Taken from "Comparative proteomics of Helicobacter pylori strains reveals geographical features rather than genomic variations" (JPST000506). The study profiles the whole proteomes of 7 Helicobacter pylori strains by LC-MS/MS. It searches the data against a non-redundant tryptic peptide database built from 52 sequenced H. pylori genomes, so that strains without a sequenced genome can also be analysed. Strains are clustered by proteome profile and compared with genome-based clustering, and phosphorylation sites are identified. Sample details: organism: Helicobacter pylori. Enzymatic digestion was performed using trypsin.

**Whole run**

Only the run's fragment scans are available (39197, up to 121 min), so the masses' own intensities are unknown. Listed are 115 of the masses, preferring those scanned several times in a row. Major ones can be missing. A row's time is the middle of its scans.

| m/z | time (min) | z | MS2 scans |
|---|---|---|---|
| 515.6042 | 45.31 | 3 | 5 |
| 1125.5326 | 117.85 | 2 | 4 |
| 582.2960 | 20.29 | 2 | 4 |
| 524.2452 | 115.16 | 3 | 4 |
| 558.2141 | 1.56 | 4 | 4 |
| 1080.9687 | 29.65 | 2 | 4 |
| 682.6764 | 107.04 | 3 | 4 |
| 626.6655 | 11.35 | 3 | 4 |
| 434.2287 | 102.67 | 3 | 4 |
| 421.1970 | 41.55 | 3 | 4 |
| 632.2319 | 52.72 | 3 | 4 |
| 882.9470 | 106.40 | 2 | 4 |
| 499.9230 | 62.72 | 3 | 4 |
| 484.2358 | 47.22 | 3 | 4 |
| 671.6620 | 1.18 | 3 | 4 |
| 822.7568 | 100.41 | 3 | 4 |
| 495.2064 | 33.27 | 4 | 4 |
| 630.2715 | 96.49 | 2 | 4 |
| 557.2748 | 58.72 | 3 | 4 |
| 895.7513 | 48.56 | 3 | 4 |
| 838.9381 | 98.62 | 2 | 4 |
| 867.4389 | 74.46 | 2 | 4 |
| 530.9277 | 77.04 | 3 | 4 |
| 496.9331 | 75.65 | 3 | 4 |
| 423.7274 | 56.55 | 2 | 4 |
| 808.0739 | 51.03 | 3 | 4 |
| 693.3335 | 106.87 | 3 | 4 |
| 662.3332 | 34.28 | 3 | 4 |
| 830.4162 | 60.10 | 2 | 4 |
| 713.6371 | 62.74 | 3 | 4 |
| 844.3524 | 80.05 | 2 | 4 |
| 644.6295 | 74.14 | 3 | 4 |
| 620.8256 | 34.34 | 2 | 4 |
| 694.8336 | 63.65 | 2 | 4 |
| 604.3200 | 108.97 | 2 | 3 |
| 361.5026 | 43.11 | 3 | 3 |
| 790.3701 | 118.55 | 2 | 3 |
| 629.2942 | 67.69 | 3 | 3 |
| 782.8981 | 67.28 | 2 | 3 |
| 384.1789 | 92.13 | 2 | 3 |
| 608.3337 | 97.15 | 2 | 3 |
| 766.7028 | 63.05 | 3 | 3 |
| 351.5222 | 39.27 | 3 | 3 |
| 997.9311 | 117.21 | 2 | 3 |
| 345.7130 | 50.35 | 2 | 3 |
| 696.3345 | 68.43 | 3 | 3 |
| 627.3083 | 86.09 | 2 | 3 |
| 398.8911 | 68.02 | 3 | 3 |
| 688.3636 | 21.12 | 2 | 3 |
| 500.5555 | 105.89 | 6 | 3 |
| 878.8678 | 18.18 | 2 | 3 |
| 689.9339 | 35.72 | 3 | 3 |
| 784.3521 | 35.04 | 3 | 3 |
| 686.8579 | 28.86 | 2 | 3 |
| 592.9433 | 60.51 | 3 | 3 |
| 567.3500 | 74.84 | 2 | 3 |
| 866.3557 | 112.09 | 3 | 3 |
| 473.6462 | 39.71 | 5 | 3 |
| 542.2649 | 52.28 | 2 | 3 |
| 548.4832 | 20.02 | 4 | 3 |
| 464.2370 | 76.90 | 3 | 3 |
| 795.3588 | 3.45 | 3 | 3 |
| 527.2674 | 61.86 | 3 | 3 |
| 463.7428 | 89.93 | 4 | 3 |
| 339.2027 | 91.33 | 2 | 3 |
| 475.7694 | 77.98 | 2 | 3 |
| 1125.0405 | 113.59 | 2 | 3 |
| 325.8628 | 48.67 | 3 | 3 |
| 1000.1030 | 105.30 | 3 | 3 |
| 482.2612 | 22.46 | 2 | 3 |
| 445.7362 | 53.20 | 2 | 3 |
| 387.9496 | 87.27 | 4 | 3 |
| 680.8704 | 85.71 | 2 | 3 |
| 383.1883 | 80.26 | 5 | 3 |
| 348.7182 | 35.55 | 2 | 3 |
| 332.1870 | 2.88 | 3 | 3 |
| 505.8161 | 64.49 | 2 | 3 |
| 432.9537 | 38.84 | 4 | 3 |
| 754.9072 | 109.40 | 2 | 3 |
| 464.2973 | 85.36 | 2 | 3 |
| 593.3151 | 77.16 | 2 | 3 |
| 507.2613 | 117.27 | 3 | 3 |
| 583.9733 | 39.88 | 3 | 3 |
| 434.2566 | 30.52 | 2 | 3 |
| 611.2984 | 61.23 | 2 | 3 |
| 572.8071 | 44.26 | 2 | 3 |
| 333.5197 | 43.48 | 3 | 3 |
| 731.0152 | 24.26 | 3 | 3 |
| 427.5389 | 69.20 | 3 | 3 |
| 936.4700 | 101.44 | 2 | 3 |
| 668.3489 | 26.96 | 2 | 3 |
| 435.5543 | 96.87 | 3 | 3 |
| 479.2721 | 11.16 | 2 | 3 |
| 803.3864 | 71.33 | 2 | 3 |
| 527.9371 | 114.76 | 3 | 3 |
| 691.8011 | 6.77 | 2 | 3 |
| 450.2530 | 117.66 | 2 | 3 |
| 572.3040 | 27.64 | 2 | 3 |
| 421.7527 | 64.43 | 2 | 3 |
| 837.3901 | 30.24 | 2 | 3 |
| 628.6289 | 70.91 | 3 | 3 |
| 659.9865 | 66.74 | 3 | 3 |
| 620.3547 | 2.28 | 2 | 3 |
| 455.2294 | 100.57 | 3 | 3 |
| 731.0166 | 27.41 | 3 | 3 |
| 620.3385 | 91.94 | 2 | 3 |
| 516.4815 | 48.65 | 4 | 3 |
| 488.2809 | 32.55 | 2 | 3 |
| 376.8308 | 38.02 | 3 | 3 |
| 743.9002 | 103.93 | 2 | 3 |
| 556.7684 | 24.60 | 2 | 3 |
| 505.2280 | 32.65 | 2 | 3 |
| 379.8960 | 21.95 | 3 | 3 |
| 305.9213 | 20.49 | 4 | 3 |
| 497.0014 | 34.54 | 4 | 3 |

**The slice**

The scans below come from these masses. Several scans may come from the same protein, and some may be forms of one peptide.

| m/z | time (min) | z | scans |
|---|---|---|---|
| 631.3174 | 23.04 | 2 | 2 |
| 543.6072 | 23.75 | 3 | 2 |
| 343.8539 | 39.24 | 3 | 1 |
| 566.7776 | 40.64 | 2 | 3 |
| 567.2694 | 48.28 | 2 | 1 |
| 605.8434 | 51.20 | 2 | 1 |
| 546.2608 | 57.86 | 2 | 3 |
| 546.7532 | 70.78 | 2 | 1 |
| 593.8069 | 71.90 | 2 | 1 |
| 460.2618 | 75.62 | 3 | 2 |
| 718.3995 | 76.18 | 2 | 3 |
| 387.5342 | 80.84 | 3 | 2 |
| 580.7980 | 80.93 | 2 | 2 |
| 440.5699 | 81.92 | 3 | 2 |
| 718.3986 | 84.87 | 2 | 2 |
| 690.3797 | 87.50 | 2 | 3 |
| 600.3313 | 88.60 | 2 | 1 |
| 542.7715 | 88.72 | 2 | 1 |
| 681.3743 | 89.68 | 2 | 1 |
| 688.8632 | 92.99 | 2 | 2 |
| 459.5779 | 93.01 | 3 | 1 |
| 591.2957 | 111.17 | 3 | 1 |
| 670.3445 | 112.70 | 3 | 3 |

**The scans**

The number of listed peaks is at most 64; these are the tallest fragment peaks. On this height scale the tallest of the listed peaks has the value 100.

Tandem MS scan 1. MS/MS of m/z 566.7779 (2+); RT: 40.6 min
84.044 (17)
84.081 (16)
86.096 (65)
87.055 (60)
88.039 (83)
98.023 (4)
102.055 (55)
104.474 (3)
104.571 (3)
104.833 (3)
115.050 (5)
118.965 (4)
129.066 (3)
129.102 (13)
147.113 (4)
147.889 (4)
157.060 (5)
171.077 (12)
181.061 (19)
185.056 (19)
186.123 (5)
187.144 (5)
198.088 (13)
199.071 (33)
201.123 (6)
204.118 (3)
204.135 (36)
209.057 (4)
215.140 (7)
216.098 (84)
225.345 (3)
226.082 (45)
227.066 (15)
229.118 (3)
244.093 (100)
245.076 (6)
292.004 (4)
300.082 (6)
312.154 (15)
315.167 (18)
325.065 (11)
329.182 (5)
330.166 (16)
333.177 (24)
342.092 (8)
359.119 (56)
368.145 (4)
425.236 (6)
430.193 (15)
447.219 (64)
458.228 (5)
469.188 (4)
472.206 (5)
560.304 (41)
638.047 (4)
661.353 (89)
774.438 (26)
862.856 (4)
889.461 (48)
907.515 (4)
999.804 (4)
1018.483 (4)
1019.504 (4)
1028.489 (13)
Rank 1: NEDITINEGK [very high, 99%]
From: Urease subunit alpha (ureA, Q9ZMZ4)
Ion assignments:
- 84.044: imm. E-18
- 84.081: imm. K-17
- 86.096: imm. L/I
- 87.055: a1
- 88.039: imm. D
- 102.055: imm. E
- 129.102: y1-18
- 147.113: y1
- 186.123: y2-18
- 187.144: int. IT-28
- 201.123: int. DI-28
- 204.135: y2
- 215.140: int. IT
- 216.098: a2
- 226.082: b2-18
- 227.066: b2-17
- 229.118: int. DI
- 244.093: b2
- 245.076: int. ED
- 312.154: int. DIT-18
- 315.167: y3-18
- 329.182: int. TIN
- 330.166: int. DIT
- 333.177: y3
- 342.092: b3-17
- 359.119: b3
- 430.193: y4-17
- 447.219: y4
- 458.228: int. TINE
- 472.206: b4
- 560.304: y5
- 661.353: y6
- 774.438: y7
- 889.461: y8

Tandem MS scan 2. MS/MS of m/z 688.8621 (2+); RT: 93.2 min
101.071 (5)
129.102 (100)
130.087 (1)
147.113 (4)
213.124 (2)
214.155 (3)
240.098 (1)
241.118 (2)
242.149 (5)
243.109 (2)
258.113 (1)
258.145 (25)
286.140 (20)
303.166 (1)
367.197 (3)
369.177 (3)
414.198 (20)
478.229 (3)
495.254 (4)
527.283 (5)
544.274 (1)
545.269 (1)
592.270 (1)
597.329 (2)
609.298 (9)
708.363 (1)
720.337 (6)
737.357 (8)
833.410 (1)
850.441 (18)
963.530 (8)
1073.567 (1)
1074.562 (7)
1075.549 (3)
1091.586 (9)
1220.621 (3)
Rank 1: (+57.02)-VEQILQNQGYK [moderate, 80%] / other [very low, 20%]
From: Neuraminyllactose-binding hemagglutinin (F7218_04580, A0A1Q4MYX9), if the peptide is right
Ion assignments:
- 101.071: imm. Q
- 129.102: a1
- 130.087: y1-17
- 147.113: y1
- 214.155: int. QI-28
- 242.149: int. QI
- 243.109: int. QN
- 258.145: a2
- 286.140: b2
- 367.197: y3
- 414.198: b3
- 478.229: y4-17
- 495.254: y4
- 527.283: b4
- 592.270: y5-17
- 609.298: y5
- 720.337: y6-17
- 737.357: y6
- 833.410: y7-17
- 850.441: y7
- 963.530: y8
- 1074.562: y9-17
- 1091.586: y9
- 1220.621: y10

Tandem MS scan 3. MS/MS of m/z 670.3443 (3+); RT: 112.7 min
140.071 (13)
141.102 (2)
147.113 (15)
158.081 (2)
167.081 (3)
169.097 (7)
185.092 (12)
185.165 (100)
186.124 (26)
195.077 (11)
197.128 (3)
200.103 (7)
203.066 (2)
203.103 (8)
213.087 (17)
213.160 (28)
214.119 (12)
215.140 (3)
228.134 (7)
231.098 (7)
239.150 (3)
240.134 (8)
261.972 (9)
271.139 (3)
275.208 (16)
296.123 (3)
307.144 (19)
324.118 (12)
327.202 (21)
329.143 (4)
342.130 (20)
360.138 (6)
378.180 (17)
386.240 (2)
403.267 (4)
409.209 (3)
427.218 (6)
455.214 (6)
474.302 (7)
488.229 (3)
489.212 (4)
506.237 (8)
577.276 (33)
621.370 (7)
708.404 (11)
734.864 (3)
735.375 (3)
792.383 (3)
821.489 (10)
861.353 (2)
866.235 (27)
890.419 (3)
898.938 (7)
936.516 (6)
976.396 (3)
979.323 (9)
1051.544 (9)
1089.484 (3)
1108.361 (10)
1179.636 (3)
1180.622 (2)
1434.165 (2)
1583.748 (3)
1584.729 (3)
Rank 1: VINVDSSDKDDLSFAQKK [very high, 99%]
From: a variant or close relative of Neuraminyllactose-binding hemagglutinin (F7218_04580, A0A1Q4MYX9)
Ion assignments:
- 147.113: y1
- 185.165: a2
- 186.124: int. NV-28
- 200.103: int. AQ
- 203.066: int. DS
- 213.160: b2
- 214.119: int. NV
- 228.134: int. IN
- 275.208: y2
- 327.202: b3
- 329.143: int. NVD
- 386.240: y3-17
- 403.267: y3
- 474.302: y4
- 621.370: y5
- 708.404: y6
- 734.864: y13^2+
- 792.383: y14^2+
- 821.489: y7
- 890.419: y16-17^2+
- 898.938: y16^2+
- 936.516: y8
- 1051.544: y9
- 1179.636: y10
- 1583.748: y14

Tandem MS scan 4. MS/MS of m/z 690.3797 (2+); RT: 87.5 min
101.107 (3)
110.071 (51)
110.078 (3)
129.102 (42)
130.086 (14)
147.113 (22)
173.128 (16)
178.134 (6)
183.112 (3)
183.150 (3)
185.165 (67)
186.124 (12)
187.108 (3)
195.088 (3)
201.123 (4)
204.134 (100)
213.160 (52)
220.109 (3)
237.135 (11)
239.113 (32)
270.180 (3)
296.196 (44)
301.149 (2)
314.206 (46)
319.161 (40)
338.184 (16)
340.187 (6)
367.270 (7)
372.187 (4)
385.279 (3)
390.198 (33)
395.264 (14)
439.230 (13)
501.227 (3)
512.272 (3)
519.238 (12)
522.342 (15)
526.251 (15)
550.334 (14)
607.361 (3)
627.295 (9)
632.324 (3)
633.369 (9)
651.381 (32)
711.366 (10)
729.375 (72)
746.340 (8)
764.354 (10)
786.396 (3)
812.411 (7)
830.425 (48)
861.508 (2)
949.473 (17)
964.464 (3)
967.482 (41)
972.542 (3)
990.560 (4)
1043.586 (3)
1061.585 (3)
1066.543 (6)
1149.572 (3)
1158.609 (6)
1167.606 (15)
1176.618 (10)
Rank 1: LVTVHTPIEAN(+0.98)GK [very high, 99%]
From: Urease subunit alpha (ureA, Q9ZMZ4)
Ion assignments:
- 101.107: imm. K
- 110.071: imm. H
- 129.102: y1-18
- 130.086: y1-17
- 147.113: y1
- 173.128: int. VT-28
- 183.112: int. VT-18
- 185.165: a2
- 186.124: y2-18
- 187.108: y2-17
- 201.123: int. VT
- 204.134: y2
- 213.160: b2
- 237.135: int. VH
- 239.113: int. HT
- 296.196: b3-18
- 301.149: y3-18
- 314.206: b3
- 319.161: y3
- 338.184: int. TVH
- 340.187: int. PIE
- 372.187: y4-18
- 390.198: y4
- 395.264: b4-18
- 439.230: int. TVHT
- 501.227: y5-18
- 519.238: y5
- 522.342: a5
- 526.251: int. PIEAN(+0.98)
- 550.334: b5
- 632.324: y6
- 633.369: b6-18
- 651.381: b6
- 711.366: y7-18
- 729.375: y7
- 812.411: y8-18
- 830.425: y8
- 949.473: y9-18
- 967.482: y9
- 972.542: b9-18
- 990.560: b9
- 1043.586: b10-18
- 1066.543: y10
- 1158.609: b11-18
- 1167.606: y11
- 1176.618: b11

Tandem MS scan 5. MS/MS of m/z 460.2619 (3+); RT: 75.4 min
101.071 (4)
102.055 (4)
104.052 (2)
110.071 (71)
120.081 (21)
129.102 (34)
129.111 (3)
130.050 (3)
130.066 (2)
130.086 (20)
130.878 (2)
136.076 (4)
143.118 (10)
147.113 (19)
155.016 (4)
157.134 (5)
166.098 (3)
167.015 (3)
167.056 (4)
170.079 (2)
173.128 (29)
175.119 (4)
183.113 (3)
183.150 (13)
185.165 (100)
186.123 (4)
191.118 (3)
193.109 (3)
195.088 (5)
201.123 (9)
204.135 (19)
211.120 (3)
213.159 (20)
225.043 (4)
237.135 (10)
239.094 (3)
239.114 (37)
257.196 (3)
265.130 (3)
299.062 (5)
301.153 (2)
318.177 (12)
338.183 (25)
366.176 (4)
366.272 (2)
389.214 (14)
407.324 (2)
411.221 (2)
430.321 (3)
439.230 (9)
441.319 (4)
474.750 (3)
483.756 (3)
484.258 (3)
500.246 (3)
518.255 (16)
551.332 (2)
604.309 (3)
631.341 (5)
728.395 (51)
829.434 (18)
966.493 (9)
Compared with scan 4, the neutral mass is about 0.98 Da lighter. Recurring here: that scan's b2, y1 and y2. Shifted by that mass: scan 4's y3 to 318.177, y4 to 389.214, y5 to 518.255, y6 to 631.341, y7 to 728.395.
Rank 1: LVTVHTPIEANGK [very high, 99%]
From: Urease subunit alpha (ureA, Q9ZMZ4)
Ion assignments:
- 102.055: imm. E
- 110.071: imm. H
- 129.102: y1-18
- 130.086: y1-17
- 147.113: y1
- 173.128: int. VT-28
- 183.113: int. VT-18
- 185.165: a2
- 186.123: y2-18
- 201.123: int. VT
- 204.135: y2
- 211.120: int. HT-28
- 213.159: b2
- 237.135: int. VH
- 239.114: int. HT
- 301.153: y3-17
- 318.177: y3
- 338.183: int. TVH
- 389.214: y4
- 411.221: int. PIEA
- 439.230: int. TVHT
- 474.750: y9-18^2+
- 483.756: y9^2+
- 484.258: y9^2+ iso1
- 500.246: y5-18
- 518.255: y5
- 631.341: y6
- 728.395: y7
- 829.434: y8
- 966.493: y9

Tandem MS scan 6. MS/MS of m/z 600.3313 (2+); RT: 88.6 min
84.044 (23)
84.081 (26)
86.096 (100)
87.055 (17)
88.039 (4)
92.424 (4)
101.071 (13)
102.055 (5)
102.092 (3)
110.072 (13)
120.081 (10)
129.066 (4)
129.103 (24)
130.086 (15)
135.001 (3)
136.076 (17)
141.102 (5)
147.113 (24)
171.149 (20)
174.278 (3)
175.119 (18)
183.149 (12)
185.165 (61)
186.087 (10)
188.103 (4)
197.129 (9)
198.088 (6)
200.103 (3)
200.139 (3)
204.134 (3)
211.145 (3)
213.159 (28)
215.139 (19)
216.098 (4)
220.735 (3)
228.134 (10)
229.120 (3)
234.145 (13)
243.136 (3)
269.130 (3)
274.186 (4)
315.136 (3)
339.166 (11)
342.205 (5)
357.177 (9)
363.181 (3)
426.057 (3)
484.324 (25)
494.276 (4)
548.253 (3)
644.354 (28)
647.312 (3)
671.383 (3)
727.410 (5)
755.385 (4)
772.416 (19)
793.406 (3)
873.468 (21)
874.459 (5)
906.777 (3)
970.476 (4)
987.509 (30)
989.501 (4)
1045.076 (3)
Rank 1: VLNTQC(+57.02)PLVR [very high, 98%]
From: Outer membrane protein (C2842_01640, A0AAC8MZW6)
Ion assignments:
- 84.044: imm. Q-17
- 86.096: imm. L/I
- 87.055: imm. N
- 101.071: imm. Q
- 175.119: y1
- 183.149: int. PL-28
- 185.165: a2
- 188.103: int. NT-28
- 198.088: int. NT-18
- 200.139: int. LN-28
- 211.145: int. PL
- 213.159: b2
- 216.098: int. NT
- 228.134: int. LN
- 274.186: y2
- 484.324: y4
- 644.354: y5
- 755.385: y6-17
- 772.416: y6
- 873.468: y7
- 970.476: y8-17
- 987.509: y8

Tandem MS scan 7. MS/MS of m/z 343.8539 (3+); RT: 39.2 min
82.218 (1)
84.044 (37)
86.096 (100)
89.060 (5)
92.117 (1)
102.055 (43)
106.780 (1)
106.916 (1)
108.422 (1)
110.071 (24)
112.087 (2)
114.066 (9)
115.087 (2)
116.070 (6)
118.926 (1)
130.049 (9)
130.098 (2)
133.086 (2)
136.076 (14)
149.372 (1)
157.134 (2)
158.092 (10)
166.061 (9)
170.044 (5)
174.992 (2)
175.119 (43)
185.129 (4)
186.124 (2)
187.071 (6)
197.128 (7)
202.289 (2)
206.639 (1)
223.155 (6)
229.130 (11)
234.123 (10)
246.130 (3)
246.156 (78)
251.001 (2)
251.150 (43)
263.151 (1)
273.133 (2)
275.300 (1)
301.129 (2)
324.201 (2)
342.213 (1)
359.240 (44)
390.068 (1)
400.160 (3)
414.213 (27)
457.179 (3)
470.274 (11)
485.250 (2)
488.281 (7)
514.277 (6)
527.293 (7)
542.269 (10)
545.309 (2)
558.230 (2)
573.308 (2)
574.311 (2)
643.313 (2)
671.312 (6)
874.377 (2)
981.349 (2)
Rank 1: LHYAGELAR [very high, 99%]
From: Urease subunit alpha (ureA, Q9ZMZ4)
Ion assignments:
- 84.044: imm. E-18
- 86.096: imm. L/I
- 102.055: imm. E
- 110.071: imm. H
- 112.087: imm. R-17
- 136.076: imm. Y
- 157.134: int. LA-28
- 158.092: y1-17
- 175.119: y1
- 185.129: int. LA
- 187.071: int. GE
- 223.155: a2
- 229.130: y2-17
- 234.123: b4-18^2+
- 246.156: y2
- 251.150: b2
- 273.133: int. HY-28
- 301.129: int. HY
- 342.213: y3-17
- 359.240: y3
- 414.213: b3
- 470.274: y4-18
- 485.250: b4
- 488.281: y4
- 514.277: a5
- 527.293: y5-18
- 542.269: b5
- 545.309: y5
- 671.312: b6

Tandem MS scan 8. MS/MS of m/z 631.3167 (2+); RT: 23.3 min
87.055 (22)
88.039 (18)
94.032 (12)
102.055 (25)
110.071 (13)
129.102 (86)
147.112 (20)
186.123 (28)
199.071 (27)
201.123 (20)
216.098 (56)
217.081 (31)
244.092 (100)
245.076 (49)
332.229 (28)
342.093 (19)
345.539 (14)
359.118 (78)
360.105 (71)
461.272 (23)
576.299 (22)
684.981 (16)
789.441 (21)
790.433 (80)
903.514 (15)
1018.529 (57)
Relative to scan 1, this peptide measures about 129.08 Da heavier. Shared peaks include that scan's b2, b3 and y1. Shifted by that mass: that scan's y4 to 576.299 (y5 here), y6 to 790.433 (y7 here), y7 to 903.514 (y8 here), y8 to 1018.529 (y9 here).
Rank 1: NEDITIN(+0.98)EGKK [very high, 99%]
From: Urease subunit alpha (ureA, Q9ZMZ4)
Ion assignments:
- 87.055: a1
- 88.039: imm. D
- 102.055: imm. E
- 129.102: y1-18
- 147.112: y1
- 186.123: int. GK
- 216.098: a2
- 217.081: int. ED-28
- 244.092: b2
- 245.076: int. ED
- 332.229: y3
- 342.093: b3-17
- 359.118: b3
- 461.272: y4
- 576.299: y5
- 790.433: y7
- 903.514: y8
- 1018.529: y9

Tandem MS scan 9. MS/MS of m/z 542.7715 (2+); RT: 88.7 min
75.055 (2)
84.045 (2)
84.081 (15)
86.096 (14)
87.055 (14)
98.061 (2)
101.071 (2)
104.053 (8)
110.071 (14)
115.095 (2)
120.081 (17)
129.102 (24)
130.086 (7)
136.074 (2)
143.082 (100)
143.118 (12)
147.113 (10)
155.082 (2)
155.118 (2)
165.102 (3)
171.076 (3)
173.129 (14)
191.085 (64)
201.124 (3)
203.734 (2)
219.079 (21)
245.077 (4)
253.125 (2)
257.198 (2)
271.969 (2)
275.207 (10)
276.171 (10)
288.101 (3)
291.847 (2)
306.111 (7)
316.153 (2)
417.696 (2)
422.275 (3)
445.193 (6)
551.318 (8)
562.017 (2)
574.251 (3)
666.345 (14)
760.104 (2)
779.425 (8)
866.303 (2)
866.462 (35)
Rank 1: SMSIDEFKK [very high, 99%]
From: Outer membrane protein (C2842_01640, A0AAC8MZW6)
Ion assignments:
- 84.045: imm. E-18
- 84.081: imm. K-17
- 86.096: imm. L/I
- 104.053: imm. M
- 120.081: imm. F
- 129.102: y1-18
- 130.086: y1-17
- 147.113: y1
- 173.129: int. SI-28
- 191.085: a2
- 201.124: int. SI
- 219.079: b2
- 245.077: int. DE
- 257.198: y2-18
- 275.207: y2
- 276.171: int. FK
- 288.101: b3-18
- 306.111: b3
- 422.275: y3
- 445.193: int. SIDE
- 551.318: y4
- 666.345: y5
- 779.425: y6
- 866.462: y7

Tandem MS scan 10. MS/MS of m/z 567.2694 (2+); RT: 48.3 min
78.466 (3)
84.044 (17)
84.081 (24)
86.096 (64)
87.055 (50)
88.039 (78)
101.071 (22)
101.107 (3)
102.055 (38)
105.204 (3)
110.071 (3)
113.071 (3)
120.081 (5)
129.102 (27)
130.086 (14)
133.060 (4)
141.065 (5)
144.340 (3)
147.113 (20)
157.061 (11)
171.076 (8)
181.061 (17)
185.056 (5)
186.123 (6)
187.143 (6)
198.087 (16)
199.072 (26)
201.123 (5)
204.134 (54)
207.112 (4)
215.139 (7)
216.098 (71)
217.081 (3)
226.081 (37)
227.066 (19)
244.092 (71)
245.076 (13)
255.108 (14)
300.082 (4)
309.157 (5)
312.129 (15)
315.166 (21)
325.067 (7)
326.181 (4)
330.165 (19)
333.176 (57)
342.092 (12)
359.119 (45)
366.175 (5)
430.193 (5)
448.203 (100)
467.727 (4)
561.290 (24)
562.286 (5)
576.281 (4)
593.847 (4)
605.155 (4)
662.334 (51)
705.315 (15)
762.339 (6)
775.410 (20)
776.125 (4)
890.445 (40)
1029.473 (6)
Relative to scan 1, the neutral mass is about 0.98 Da heavier. Recurring here: that scan's b2, b3, y1, y2 and y3. Shifted by that mass: that scan's y4 to 448.203, y5 to 561.290, y6 to 662.334, y8 to 890.445.
Rank 1: NEDITIN(+0.98)EGK [very high, 99%]
From: Urease subunit alpha (ureA, Q9ZMZ4)
Ion assignments:
- 84.044: imm. E-18
- 84.081: imm. K-17
- 86.096: imm. L/I
- 87.055: a1
- 88.039: imm. D
- 101.107: imm. K
- 102.055: imm. E
- 129.102: y1-18
- 130.086: y1-17
- 147.113: y1
- 186.123: y2-18
- 187.143: int. IT-28
- 204.134: y2
- 215.139: int. IT
- 216.098: a2
- 217.081: int. ED-28
- 226.081: b2-18
- 227.066: b2-17
- 244.092: b2
- 245.076: int. ED
- 315.166: y3-18
- 330.165: int. DIT
- 333.176: y3
- 342.092: b3-17
- 359.119: b3
- 430.193: y4-18
- 448.203: y4
- 561.290: y5
- 662.334: y6
- 890.445: y8

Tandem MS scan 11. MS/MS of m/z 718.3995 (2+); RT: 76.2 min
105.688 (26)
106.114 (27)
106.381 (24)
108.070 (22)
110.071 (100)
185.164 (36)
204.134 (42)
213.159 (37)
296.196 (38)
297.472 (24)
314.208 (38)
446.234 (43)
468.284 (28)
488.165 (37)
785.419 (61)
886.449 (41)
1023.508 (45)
Relative to scan 5, this peptide measures about 57.02 Da heavier. The peaks in common include that scan's b2. Shifted by that mass: that scan's y1 to 204.134, y4 to 446.234, y7 to 785.419, y8 to 886.449, y9 to 1023.508.
Rank 1: LVTVHTPIEANGK(+57.02) [low, 55%] / LVTVHTPIE(+57.02)ANGK [very low, 10%] / other [very low, 35%]
From: Urease subunit alpha (ureA, Q9ZMZ4), if the peptide is right
Ion assignments for the leading candidate:
- 110.071: imm. H
- 185.164: a2
- 204.134: y1
- 213.159: b2
- 296.196: b3-18
- 314.208: b3
- 446.234: y4
- 785.419: y7
- 886.449: y8
- 1023.508: y9

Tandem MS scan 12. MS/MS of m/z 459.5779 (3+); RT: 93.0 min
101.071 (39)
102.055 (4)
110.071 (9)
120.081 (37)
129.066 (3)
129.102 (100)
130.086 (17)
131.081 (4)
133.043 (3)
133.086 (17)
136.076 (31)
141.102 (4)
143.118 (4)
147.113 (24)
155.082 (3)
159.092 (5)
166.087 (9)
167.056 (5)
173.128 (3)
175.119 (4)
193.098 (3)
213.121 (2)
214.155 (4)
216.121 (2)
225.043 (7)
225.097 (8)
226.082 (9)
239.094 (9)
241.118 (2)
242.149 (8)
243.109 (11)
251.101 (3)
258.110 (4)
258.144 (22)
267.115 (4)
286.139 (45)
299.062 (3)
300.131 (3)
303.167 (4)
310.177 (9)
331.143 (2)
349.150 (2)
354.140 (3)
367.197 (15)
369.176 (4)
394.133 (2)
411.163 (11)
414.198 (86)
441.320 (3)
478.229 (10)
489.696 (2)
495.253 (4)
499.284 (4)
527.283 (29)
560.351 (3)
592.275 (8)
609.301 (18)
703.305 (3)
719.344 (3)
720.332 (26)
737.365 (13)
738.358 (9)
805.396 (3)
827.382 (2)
Rank 1: (+57.02)-VEQILQNQGYK [moderate, 70%] / other [very low, 30%]
From: Neuraminyllactose-binding hemagglutinin (F7218_04580, A0A1Q4MYX9), if the peptide is right
Ion assignments:
- 101.071: imm. Q
- 102.055: imm. E
- 129.102: a1
- 130.086: y1-17
- 136.076: imm. Y
- 147.113: y1
- 214.155: int. QI-28
- 242.149: int. QI
- 243.109: int. QN
- 258.110: int. EQ
- 258.144: a2
- 286.139: b2
- 300.131: int. NQG
- 310.177: y2
- 349.150: int. QGY
- 367.197: y3
- 369.176: y6^2+
- 414.198: b3
- 478.229: y4-17
- 495.253: y4
- 499.284: a4
- 527.283: b4
- 592.275: y5-17
- 609.301: y5
- 720.332: y6-17
- 737.365: y6

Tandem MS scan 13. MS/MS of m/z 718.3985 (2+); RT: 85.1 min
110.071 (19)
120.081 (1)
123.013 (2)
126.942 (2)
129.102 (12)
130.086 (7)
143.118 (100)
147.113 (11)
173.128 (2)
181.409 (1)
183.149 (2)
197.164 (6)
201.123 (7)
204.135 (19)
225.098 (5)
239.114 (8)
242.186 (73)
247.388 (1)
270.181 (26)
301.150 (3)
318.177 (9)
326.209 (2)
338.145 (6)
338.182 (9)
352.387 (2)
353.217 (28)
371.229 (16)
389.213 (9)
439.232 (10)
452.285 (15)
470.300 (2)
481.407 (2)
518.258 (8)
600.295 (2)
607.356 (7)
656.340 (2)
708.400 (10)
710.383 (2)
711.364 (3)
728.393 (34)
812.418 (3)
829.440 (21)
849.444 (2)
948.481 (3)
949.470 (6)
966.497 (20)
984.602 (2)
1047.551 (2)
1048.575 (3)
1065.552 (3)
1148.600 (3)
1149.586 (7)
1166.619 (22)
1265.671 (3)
Against scan 5, the neutral mass is about 57.02 Da heavier. The peaks in common include scan 5's y1, y2, y3, y4, y5, y7, y8 and y9. Shifted by that mass: that scan's b2 to 270.181.
Rank 1: (+57.02)-LVTVHTPIEANGK [high, 85%] / other [very low, 15%]
From: Urease subunit alpha (ureA, Q9ZMZ4)
Ion assignments:
- 110.071: imm. H
- 129.102: y1-18
- 130.086: y1-17
- 143.118: a1
- 147.113: y1
- 173.128: int. VT-28
- 201.123: int. VT
- 204.135: y2
- 239.114: int. HT
- 242.186: a2
- 270.181: b2
- 301.150: y3-17
- 318.177: y3
- 338.182: int. TVH
- 353.217: b3-18
- 371.229: b3
- 389.213: y4
- 439.232: int. TVHT
- 452.285: b4-18
- 470.300: b4
- 518.258: y5
- 607.356: b5
- 708.400: b6
- 710.383: y7-18
- 711.364: y7-17
- 728.393: y7
- 812.418: y8-17
- 829.440: y8
- 948.481: y9-18
- 949.470: y9-17
- 966.497: y9
- 1047.551: y10-18
- 1065.552: y10
- 1148.600: y11-18
- 1149.586: y11-17
- 1166.619: y11
- 1265.671: y12

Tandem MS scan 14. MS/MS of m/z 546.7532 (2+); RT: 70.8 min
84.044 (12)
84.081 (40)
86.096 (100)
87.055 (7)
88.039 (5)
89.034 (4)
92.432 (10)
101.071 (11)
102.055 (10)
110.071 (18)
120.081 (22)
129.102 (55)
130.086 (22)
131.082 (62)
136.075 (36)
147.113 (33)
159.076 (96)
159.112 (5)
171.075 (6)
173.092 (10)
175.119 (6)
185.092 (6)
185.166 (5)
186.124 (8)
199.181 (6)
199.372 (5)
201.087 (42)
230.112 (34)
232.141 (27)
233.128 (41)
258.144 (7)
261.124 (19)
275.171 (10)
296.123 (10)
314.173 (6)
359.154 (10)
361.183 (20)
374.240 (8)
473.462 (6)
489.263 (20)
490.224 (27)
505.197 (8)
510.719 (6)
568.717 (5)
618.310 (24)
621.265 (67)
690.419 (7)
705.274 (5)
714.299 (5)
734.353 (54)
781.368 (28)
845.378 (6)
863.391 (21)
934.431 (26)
Rank 1: SAAELMQ(+0.98)EGR [very high, 99%]
From: a variant or close relative of Urease subunit alpha (ureA, Q9ZMZ4)
Ion assignments:
- 84.044: imm. E-18
- 86.096: imm. L/I
- 102.055: imm. E
- 131.082: a2
- 159.076: b2
- 173.092: int. AE-28
- 175.119: y1
- 201.087: int. AE
- 230.112: b3
- 232.141: y2
- 314.173: int. AEL
- 359.154: b4
- 361.183: y3
- 490.224: y4
- 621.265: y5
- 734.353: y6
- 845.378: y7-18
- 863.391: y7
- 934.431: y8

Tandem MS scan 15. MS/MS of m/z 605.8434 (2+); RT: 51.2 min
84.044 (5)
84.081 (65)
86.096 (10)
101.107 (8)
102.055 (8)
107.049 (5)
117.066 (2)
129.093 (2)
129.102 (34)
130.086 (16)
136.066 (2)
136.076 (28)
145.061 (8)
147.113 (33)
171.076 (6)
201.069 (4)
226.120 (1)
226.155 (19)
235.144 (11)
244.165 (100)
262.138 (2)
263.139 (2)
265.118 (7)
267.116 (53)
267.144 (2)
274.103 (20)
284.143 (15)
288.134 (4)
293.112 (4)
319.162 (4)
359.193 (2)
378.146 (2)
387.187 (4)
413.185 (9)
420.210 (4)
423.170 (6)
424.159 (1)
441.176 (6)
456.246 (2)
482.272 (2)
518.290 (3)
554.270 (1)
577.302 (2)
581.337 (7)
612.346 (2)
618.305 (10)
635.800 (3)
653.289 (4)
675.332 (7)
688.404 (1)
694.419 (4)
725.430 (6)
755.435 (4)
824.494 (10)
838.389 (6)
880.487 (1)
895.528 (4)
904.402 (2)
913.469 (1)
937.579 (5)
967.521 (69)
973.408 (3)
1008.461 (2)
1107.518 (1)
Rank 1: SGEIVLRPDPK [very high, 99%]
From: Neuraminyllactose-binding hemagglutinin (F7218_04580, A0A1Q4MYX9)
Ion assignments:
- 84.044: imm. E-18
- 84.081: imm. K-17
- 86.096: imm. L/I
- 101.107: imm. K
- 102.055: imm. E
- 117.066: a2
- 129.102: y1-18
- 130.086: y1-17
- 145.061: b2
- 147.113: y1
- 226.155: y2-18
- 244.165: y2
- 274.103: b3
- 359.193: y3
- 387.187: b4
- 456.246: y4
- 482.272: int. LRPD
- 612.346: y5
- 725.430: y6
- 755.435: b7
- 824.494: y7
- 937.579: y8
- 967.521: b9

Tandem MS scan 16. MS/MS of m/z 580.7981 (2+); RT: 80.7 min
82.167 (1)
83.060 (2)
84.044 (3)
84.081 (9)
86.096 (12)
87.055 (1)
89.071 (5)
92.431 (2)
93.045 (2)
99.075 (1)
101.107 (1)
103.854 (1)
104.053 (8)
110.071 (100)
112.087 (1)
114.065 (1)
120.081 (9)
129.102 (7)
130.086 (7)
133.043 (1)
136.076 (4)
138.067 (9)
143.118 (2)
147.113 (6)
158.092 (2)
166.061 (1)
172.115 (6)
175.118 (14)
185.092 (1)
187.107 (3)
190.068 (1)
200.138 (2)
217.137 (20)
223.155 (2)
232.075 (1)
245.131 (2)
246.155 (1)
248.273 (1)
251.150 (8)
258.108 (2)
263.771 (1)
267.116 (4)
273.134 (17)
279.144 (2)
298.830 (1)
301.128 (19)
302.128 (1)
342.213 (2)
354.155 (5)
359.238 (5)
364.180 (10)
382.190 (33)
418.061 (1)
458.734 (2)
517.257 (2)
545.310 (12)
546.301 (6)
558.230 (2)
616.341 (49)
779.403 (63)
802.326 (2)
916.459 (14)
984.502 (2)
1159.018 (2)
Compared with scan 7, this peptide measures about 131.04 Da heavier. The peaks in common include scan 7's y1, y2, y3 and y5. Moved by the same mass: scan 7's b2 to 382.190 (b3 here).
Rank 1: MLHYAGELAR [very high, 99%]
From: Urease subunit alpha (ureA, Q9ZMZ4)
Ion assignments:
- 84.044: imm. E-18
- 86.096: imm. L/I
- 104.053: imm. M
- 110.071: imm. H
- 112.087: imm. R-17
- 136.076: imm. Y
- 158.092: y1-17
- 175.118: y1
- 217.137: a2
- 223.155: int. LH-28
- 245.131: b2
- 246.155: y2
- 251.150: int. LH
- 258.108: int. AGE
- 273.134: int. HY-28
- 301.128: int. HY
- 342.213: y3-17
- 359.238: y3
- 364.180: b3-18
- 382.190: b3
- 458.734: y8^2+
- 545.310: y5
- 616.341: y6
- 779.403: y7
- 916.459: y8

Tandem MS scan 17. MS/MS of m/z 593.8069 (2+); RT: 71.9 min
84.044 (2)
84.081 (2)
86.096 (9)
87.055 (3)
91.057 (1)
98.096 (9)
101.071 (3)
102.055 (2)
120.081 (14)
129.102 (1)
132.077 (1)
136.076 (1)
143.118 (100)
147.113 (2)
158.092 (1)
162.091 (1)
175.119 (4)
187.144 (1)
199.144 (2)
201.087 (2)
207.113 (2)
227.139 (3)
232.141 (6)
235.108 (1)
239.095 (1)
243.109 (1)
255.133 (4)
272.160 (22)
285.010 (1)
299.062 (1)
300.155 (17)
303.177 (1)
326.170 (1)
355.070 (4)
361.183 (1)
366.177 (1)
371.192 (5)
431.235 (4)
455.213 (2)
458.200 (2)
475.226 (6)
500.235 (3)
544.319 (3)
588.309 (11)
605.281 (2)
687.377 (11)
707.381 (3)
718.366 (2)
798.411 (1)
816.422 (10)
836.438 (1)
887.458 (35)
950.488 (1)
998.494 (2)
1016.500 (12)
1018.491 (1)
Rank 1: (+57.02)-IEAEVINEGR [high, 85%] / other [very low, 15%]
From: Large ribosomal subunit protein bL21 (rplU, P56046)
Ion assignments:
- 84.044: imm. E-18
- 86.096: imm. L/I
- 87.055: imm. N
- 102.055: imm. E
- 143.118: a1
- 158.092: y1-17
- 175.119: y1
- 201.087: int. EA
- 232.141: y2
- 272.160: a2
- 300.155: b2
- 361.183: y3
- 371.192: b3
- 458.200: y4-17
- 475.226: y4
- 500.235: b4
- 588.309: y5
- 687.377: y6
- 798.411: y7-18
- 816.422: y7
- 887.458: y8
- 998.494: y9-18
- 1016.500: y9

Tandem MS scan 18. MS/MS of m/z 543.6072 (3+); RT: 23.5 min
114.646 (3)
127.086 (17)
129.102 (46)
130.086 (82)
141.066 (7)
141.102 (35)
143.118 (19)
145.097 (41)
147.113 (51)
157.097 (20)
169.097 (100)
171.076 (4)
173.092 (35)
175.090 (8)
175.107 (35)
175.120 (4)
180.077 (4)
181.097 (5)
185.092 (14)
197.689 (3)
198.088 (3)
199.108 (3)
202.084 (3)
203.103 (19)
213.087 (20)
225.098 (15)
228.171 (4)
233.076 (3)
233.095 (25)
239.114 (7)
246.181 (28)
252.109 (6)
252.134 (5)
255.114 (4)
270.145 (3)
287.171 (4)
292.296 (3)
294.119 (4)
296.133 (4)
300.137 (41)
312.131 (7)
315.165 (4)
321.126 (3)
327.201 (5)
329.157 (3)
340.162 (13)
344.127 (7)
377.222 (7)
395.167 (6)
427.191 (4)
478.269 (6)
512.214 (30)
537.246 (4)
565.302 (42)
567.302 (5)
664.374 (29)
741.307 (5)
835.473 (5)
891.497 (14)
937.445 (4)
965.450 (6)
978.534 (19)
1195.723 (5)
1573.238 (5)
Rank 1: TTHSSHSGGLVSTMVK [very high, 99%]
From: Neuraminyllactose-binding hemagglutinin (F7218_04580, A0A1Q4MYX9)
Ion assignments:
- 129.102: y1-18
- 130.086: y1-17
- 147.113: y1
- 175.107: a2
- 185.092: b2-18
- 202.084: int. SGG
- 203.103: b2
- 228.171: y2-18
- 246.181: y2
- 294.119: int. HSS-18
- 312.131: int. HSS
- 315.165: int. SGGL
- 327.201: int. GGLV
- 340.162: b3
- 377.222: y3
- 427.191: b4
- 478.269: y4
- 565.302: y5
- 664.374: y6
- 891.497: y9
- 937.445: a10
- 965.450: b10
- 978.534: y10

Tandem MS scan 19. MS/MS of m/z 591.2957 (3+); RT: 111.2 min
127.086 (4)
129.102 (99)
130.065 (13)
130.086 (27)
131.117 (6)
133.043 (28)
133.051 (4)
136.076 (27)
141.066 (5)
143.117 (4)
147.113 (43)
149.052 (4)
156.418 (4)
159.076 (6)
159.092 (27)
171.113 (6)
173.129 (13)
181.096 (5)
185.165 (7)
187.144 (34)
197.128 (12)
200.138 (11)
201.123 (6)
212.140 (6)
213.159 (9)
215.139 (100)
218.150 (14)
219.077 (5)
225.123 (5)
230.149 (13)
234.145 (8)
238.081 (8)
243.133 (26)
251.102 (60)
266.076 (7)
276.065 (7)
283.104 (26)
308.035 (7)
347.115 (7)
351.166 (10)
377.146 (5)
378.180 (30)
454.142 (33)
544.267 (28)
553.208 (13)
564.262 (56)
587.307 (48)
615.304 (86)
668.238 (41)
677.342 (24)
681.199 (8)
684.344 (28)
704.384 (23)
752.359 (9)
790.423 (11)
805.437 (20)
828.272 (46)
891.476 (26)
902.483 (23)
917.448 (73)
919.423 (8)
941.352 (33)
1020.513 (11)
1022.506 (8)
Rank 1: RLC(+57.02)NAHETLIWC(+57.02)AK [very high, 99%]
From: Methyltransferase (EGV97_02475, A0A7Z6V039)
Ion assignments:
- 127.086: b2-17^2+
- 129.102: y1-18
- 130.086: y1-17
- 133.043: imm. C(cam)
- 147.113: y1
- 159.092: imm. W
- 200.138: y2-18
- 201.123: y2-17
- 218.150: y2
- 378.180: y3
- 544.267: b4
- 564.262: y4
- 587.307: a5
- 615.304: b5
- 677.342: y5
- 752.359: b6
- 790.423: y6
- 891.476: y7
- 1020.513: y8

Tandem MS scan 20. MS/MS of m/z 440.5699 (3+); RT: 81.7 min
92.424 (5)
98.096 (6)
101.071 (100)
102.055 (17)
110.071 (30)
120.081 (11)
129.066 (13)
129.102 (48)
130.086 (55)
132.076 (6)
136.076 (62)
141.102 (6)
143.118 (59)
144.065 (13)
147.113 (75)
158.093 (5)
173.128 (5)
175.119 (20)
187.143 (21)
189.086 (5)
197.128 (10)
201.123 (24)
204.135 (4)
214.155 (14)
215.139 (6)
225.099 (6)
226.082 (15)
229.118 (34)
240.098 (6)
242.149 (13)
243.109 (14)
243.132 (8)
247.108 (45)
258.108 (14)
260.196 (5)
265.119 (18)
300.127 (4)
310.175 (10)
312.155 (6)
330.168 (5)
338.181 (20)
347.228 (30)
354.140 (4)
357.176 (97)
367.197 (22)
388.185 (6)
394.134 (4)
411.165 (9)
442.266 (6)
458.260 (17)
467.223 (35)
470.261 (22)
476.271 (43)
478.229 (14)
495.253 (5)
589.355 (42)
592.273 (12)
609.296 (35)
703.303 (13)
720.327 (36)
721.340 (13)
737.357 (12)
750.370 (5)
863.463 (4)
Rank 1: VEQILQNQGYK [very high, 99%]
From: Neuraminyllactose-binding hemagglutinin (F7218_04580, A0A1Q4MYX9)
Ion assignments:
- 101.071: imm. Q
- 102.055: imm. E
- 129.102: y1-18
- 130.086: y1-17
- 136.076: imm. Y
- 147.113: y1
- 201.123: a2
- 229.118: b2
- 300.127: int. NQG
- 310.175: y2
- 357.176: b3
- 367.197: y3
- 442.266: a4
- 470.261: b4
- 478.229: y4-17
- 495.253: y4
- 592.273: y5-17
- 609.296: y5
- 720.327: y6-17
- 737.357: y6

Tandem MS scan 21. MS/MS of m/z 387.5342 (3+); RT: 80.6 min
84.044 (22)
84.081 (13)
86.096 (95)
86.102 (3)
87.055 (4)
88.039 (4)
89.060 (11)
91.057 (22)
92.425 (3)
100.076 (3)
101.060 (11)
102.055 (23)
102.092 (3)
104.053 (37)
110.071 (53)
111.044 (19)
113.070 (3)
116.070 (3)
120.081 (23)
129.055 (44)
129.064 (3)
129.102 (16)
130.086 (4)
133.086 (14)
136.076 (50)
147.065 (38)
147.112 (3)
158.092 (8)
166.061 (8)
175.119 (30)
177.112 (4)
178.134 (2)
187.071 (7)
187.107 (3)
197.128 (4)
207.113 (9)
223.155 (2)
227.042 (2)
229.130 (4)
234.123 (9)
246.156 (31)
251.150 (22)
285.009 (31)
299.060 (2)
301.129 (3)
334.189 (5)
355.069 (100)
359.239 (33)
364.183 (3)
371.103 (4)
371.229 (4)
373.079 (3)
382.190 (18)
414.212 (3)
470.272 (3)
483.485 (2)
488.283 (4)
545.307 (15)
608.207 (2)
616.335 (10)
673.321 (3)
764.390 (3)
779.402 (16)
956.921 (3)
The same neutral mass as scan 16, at another charge and at about the same time. Shared peaks include that scan's b3, y1, y2, y3, y5, y6 and y7.
Rank 1: MLHYAGELAR [very high, 99%]
From: Urease subunit alpha (ureA, Q9ZMZ4)
Ion assignments:
- 84.044: imm. E-18
- 86.096: imm. L/I
- 102.055: imm. E
- 104.053: imm. M
- 110.071: imm. H
- 136.076: imm. Y
- 158.092: y1-17
- 175.119: y1
- 187.071: int. GE
- 223.155: int. LH-28
- 229.130: y2-17
- 246.156: y2
- 251.150: int. LH
- 301.129: int. HY
- 359.239: y3
- 364.183: b3-18
- 382.190: b3
- 414.212: int. LHY
- 470.272: y4-18
- 488.283: y4
- 545.307: y5
- 616.335: y6
- 673.321: b6
- 779.402: y7

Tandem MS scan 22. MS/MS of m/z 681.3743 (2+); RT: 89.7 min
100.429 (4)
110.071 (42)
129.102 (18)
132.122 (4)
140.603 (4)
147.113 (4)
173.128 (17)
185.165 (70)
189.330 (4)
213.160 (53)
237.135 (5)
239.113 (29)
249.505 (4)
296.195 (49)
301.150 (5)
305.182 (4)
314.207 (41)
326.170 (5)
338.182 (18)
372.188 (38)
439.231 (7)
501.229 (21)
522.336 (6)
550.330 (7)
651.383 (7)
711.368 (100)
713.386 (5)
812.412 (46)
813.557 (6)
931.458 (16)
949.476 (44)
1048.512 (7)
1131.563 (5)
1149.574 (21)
Relative to scan 5, the neutral mass is about 17.03 Da lighter. Shared peaks include scan 5's b2 and y1. Moved by the same mass: scan 5's y3 to 301.150, y4 to 372.188, y5 to 501.229, y7 to 711.368, y8 to 812.412.
Rank 1: LVTVHTPIEAN(-17.03)GK [moderate, 70%] / other [very low, 30%]
From: Urease subunit alpha (ureA, Q9ZMZ4), if the peptide is right
Ion assignments:
- 110.071: imm. H
- 129.102: y1-18
- 147.113: y1
- 185.165: a2
- 213.160: b2
- 237.135: int. VH
- 239.113: int. HT
- 296.195: b3-18
- 301.150: y3
- 314.207: b3
- 338.182: int. TVH
- 372.188: y4
- 439.231: int. TVHT
- 501.229: y5
- 522.336: a5
- 550.330: b5
- 651.383: b6
- 711.368: y7
- 812.412: y8
- 931.458: y9-18
- 949.476: y9
- 1149.574: y11

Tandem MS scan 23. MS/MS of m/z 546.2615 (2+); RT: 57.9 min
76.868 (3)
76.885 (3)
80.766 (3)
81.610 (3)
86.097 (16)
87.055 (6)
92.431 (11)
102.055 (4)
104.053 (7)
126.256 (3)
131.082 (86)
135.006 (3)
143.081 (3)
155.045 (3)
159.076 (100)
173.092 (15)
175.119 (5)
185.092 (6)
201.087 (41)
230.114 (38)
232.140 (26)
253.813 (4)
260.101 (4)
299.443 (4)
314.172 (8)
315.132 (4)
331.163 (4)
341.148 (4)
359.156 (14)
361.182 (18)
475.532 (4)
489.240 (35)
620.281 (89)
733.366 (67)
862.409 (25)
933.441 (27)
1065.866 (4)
Compared with scan 14, this peptide measures about 0.98 Da lighter. The peaks in common include that scan's b2, b3, b4, y1, y2 and y3. Moved by the same mass: scan 14's y4 to 489.240, y5 to 620.281, y6 to 733.366, y7 to 862.409, y8 to 933.441.
Rank 1: SAAELMQEGR [very high, 99%]
From: a variant or close relative of Urease subunit alpha (ureA, Q9ZMZ4)
Ion assignments:
- 86.097: imm. L/I
- 102.055: imm. E
- 104.053: imm. M
- 131.082: a2
- 143.081: int. AA
- 159.076: b2
- 173.092: int. AE-28
- 175.119: y1
- 201.087: int. AE
- 230.114: b3
- 232.140: y2
- 314.172: int. AEL
- 315.132: int. QEG
- 331.163: a4
- 341.148: b4-18
- 359.156: b4
- 361.182: y3
- 489.240: y4
- 620.281: y5
- 733.366: y6
- 862.409: y7
- 933.441: y8

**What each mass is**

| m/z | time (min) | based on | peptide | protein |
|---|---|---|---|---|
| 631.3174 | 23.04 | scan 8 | NEDITIN(+0.98)EGKK | ureA |
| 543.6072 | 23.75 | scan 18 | TTHSSHSGGLVSTMVK | Neuraminyllactose-binding hemagglutinin (A0A1Q4MYX9) |
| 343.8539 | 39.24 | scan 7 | LHYAGELAR | ureA |
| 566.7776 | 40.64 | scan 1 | NEDITINEGK | ureA |
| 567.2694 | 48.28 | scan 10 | NEDITIN(+0.98)EGK | ureA |
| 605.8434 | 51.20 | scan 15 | SGEIVLRPDPK | Neuraminyllactose-binding hemagglutinin (A0A1Q4MYX9) |
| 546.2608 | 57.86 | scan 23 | SAAELMQEGR | a variant or close relative of ureA |
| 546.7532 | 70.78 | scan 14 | SAAELMQ(+0.98)EGR | a variant or close relative of ureA |
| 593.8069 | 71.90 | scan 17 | (+57.02)-IEAEVINEGR | rplU |
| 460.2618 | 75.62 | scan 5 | LVTVHTPIEANGK | ureA |
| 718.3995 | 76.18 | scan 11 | LVTVHTPIEANGK(+57.02) (uncertain) | ureA, if the peptide is right |
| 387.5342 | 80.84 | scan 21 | MLHYAGELAR | ureA |
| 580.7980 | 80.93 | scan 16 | MLHYAGELAR | ureA |
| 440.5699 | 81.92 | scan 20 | VEQILQNQGYK | Neuraminyllactose-binding hemagglutinin (A0A1Q4MYX9) |
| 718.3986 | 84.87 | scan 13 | (+57.02)-LVTVHTPIEANGK | ureA |
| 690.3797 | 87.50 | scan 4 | LVTVHTPIEAN(+0.98)GK | ureA |
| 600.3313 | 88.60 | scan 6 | VLNTQC(+57.02)PLVR | Outer membrane protein (A0AAC8MZW6) |
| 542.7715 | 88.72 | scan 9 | SMSIDEFKK | Outer membrane protein (A0AAC8MZW6) |
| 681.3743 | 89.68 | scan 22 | LVTVHTPIEAN(-17.03)GK (uncertain) | ureA, if the peptide is right |
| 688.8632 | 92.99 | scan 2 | (+57.02)-VEQILQNQGYK (uncertain) | Neuraminyllactose-binding hemagglutinin (A0A1Q4MYX9), if the peptide is right |
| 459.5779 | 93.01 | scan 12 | (+57.02)-VEQILQNQGYK (uncertain) | Neuraminyllactose-binding hemagglutinin (A0A1Q4MYX9), if the peptide is right |
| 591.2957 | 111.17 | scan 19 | RLC(+57.02)NAHETLIWC(+57.02)AK | Methyltransferase (A0A7Z6V039) |
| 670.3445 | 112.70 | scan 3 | VINVDSSDKDDLSFAQKK | a variant or close relative of Neuraminyllactose-binding hemagglutinin (A0A1Q4MYX9) |

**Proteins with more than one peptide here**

- Scans 1, 4, 5, 7, 8, 10, 13, 14, 16, 21 and 23: 6 peptides of Urease subunit alpha (ureA, Q9ZMZ4) or of its close relatives. Scans 11 and 22 may belong here too.
- Scans 3, 15, 18 and 20: 4 peptides of Neuraminyllactose-binding hemagglutinin (F7218_04580, A0A1Q4MYX9) or of its close relatives. Scans 2 and 12 may belong here too.
- Scans 6 and 9: 2 peptides of Outer membrane protein (C2842_01640, A0AAC8MZW6). These scans cover residues 165-173 and 286-295 of its 745 residues.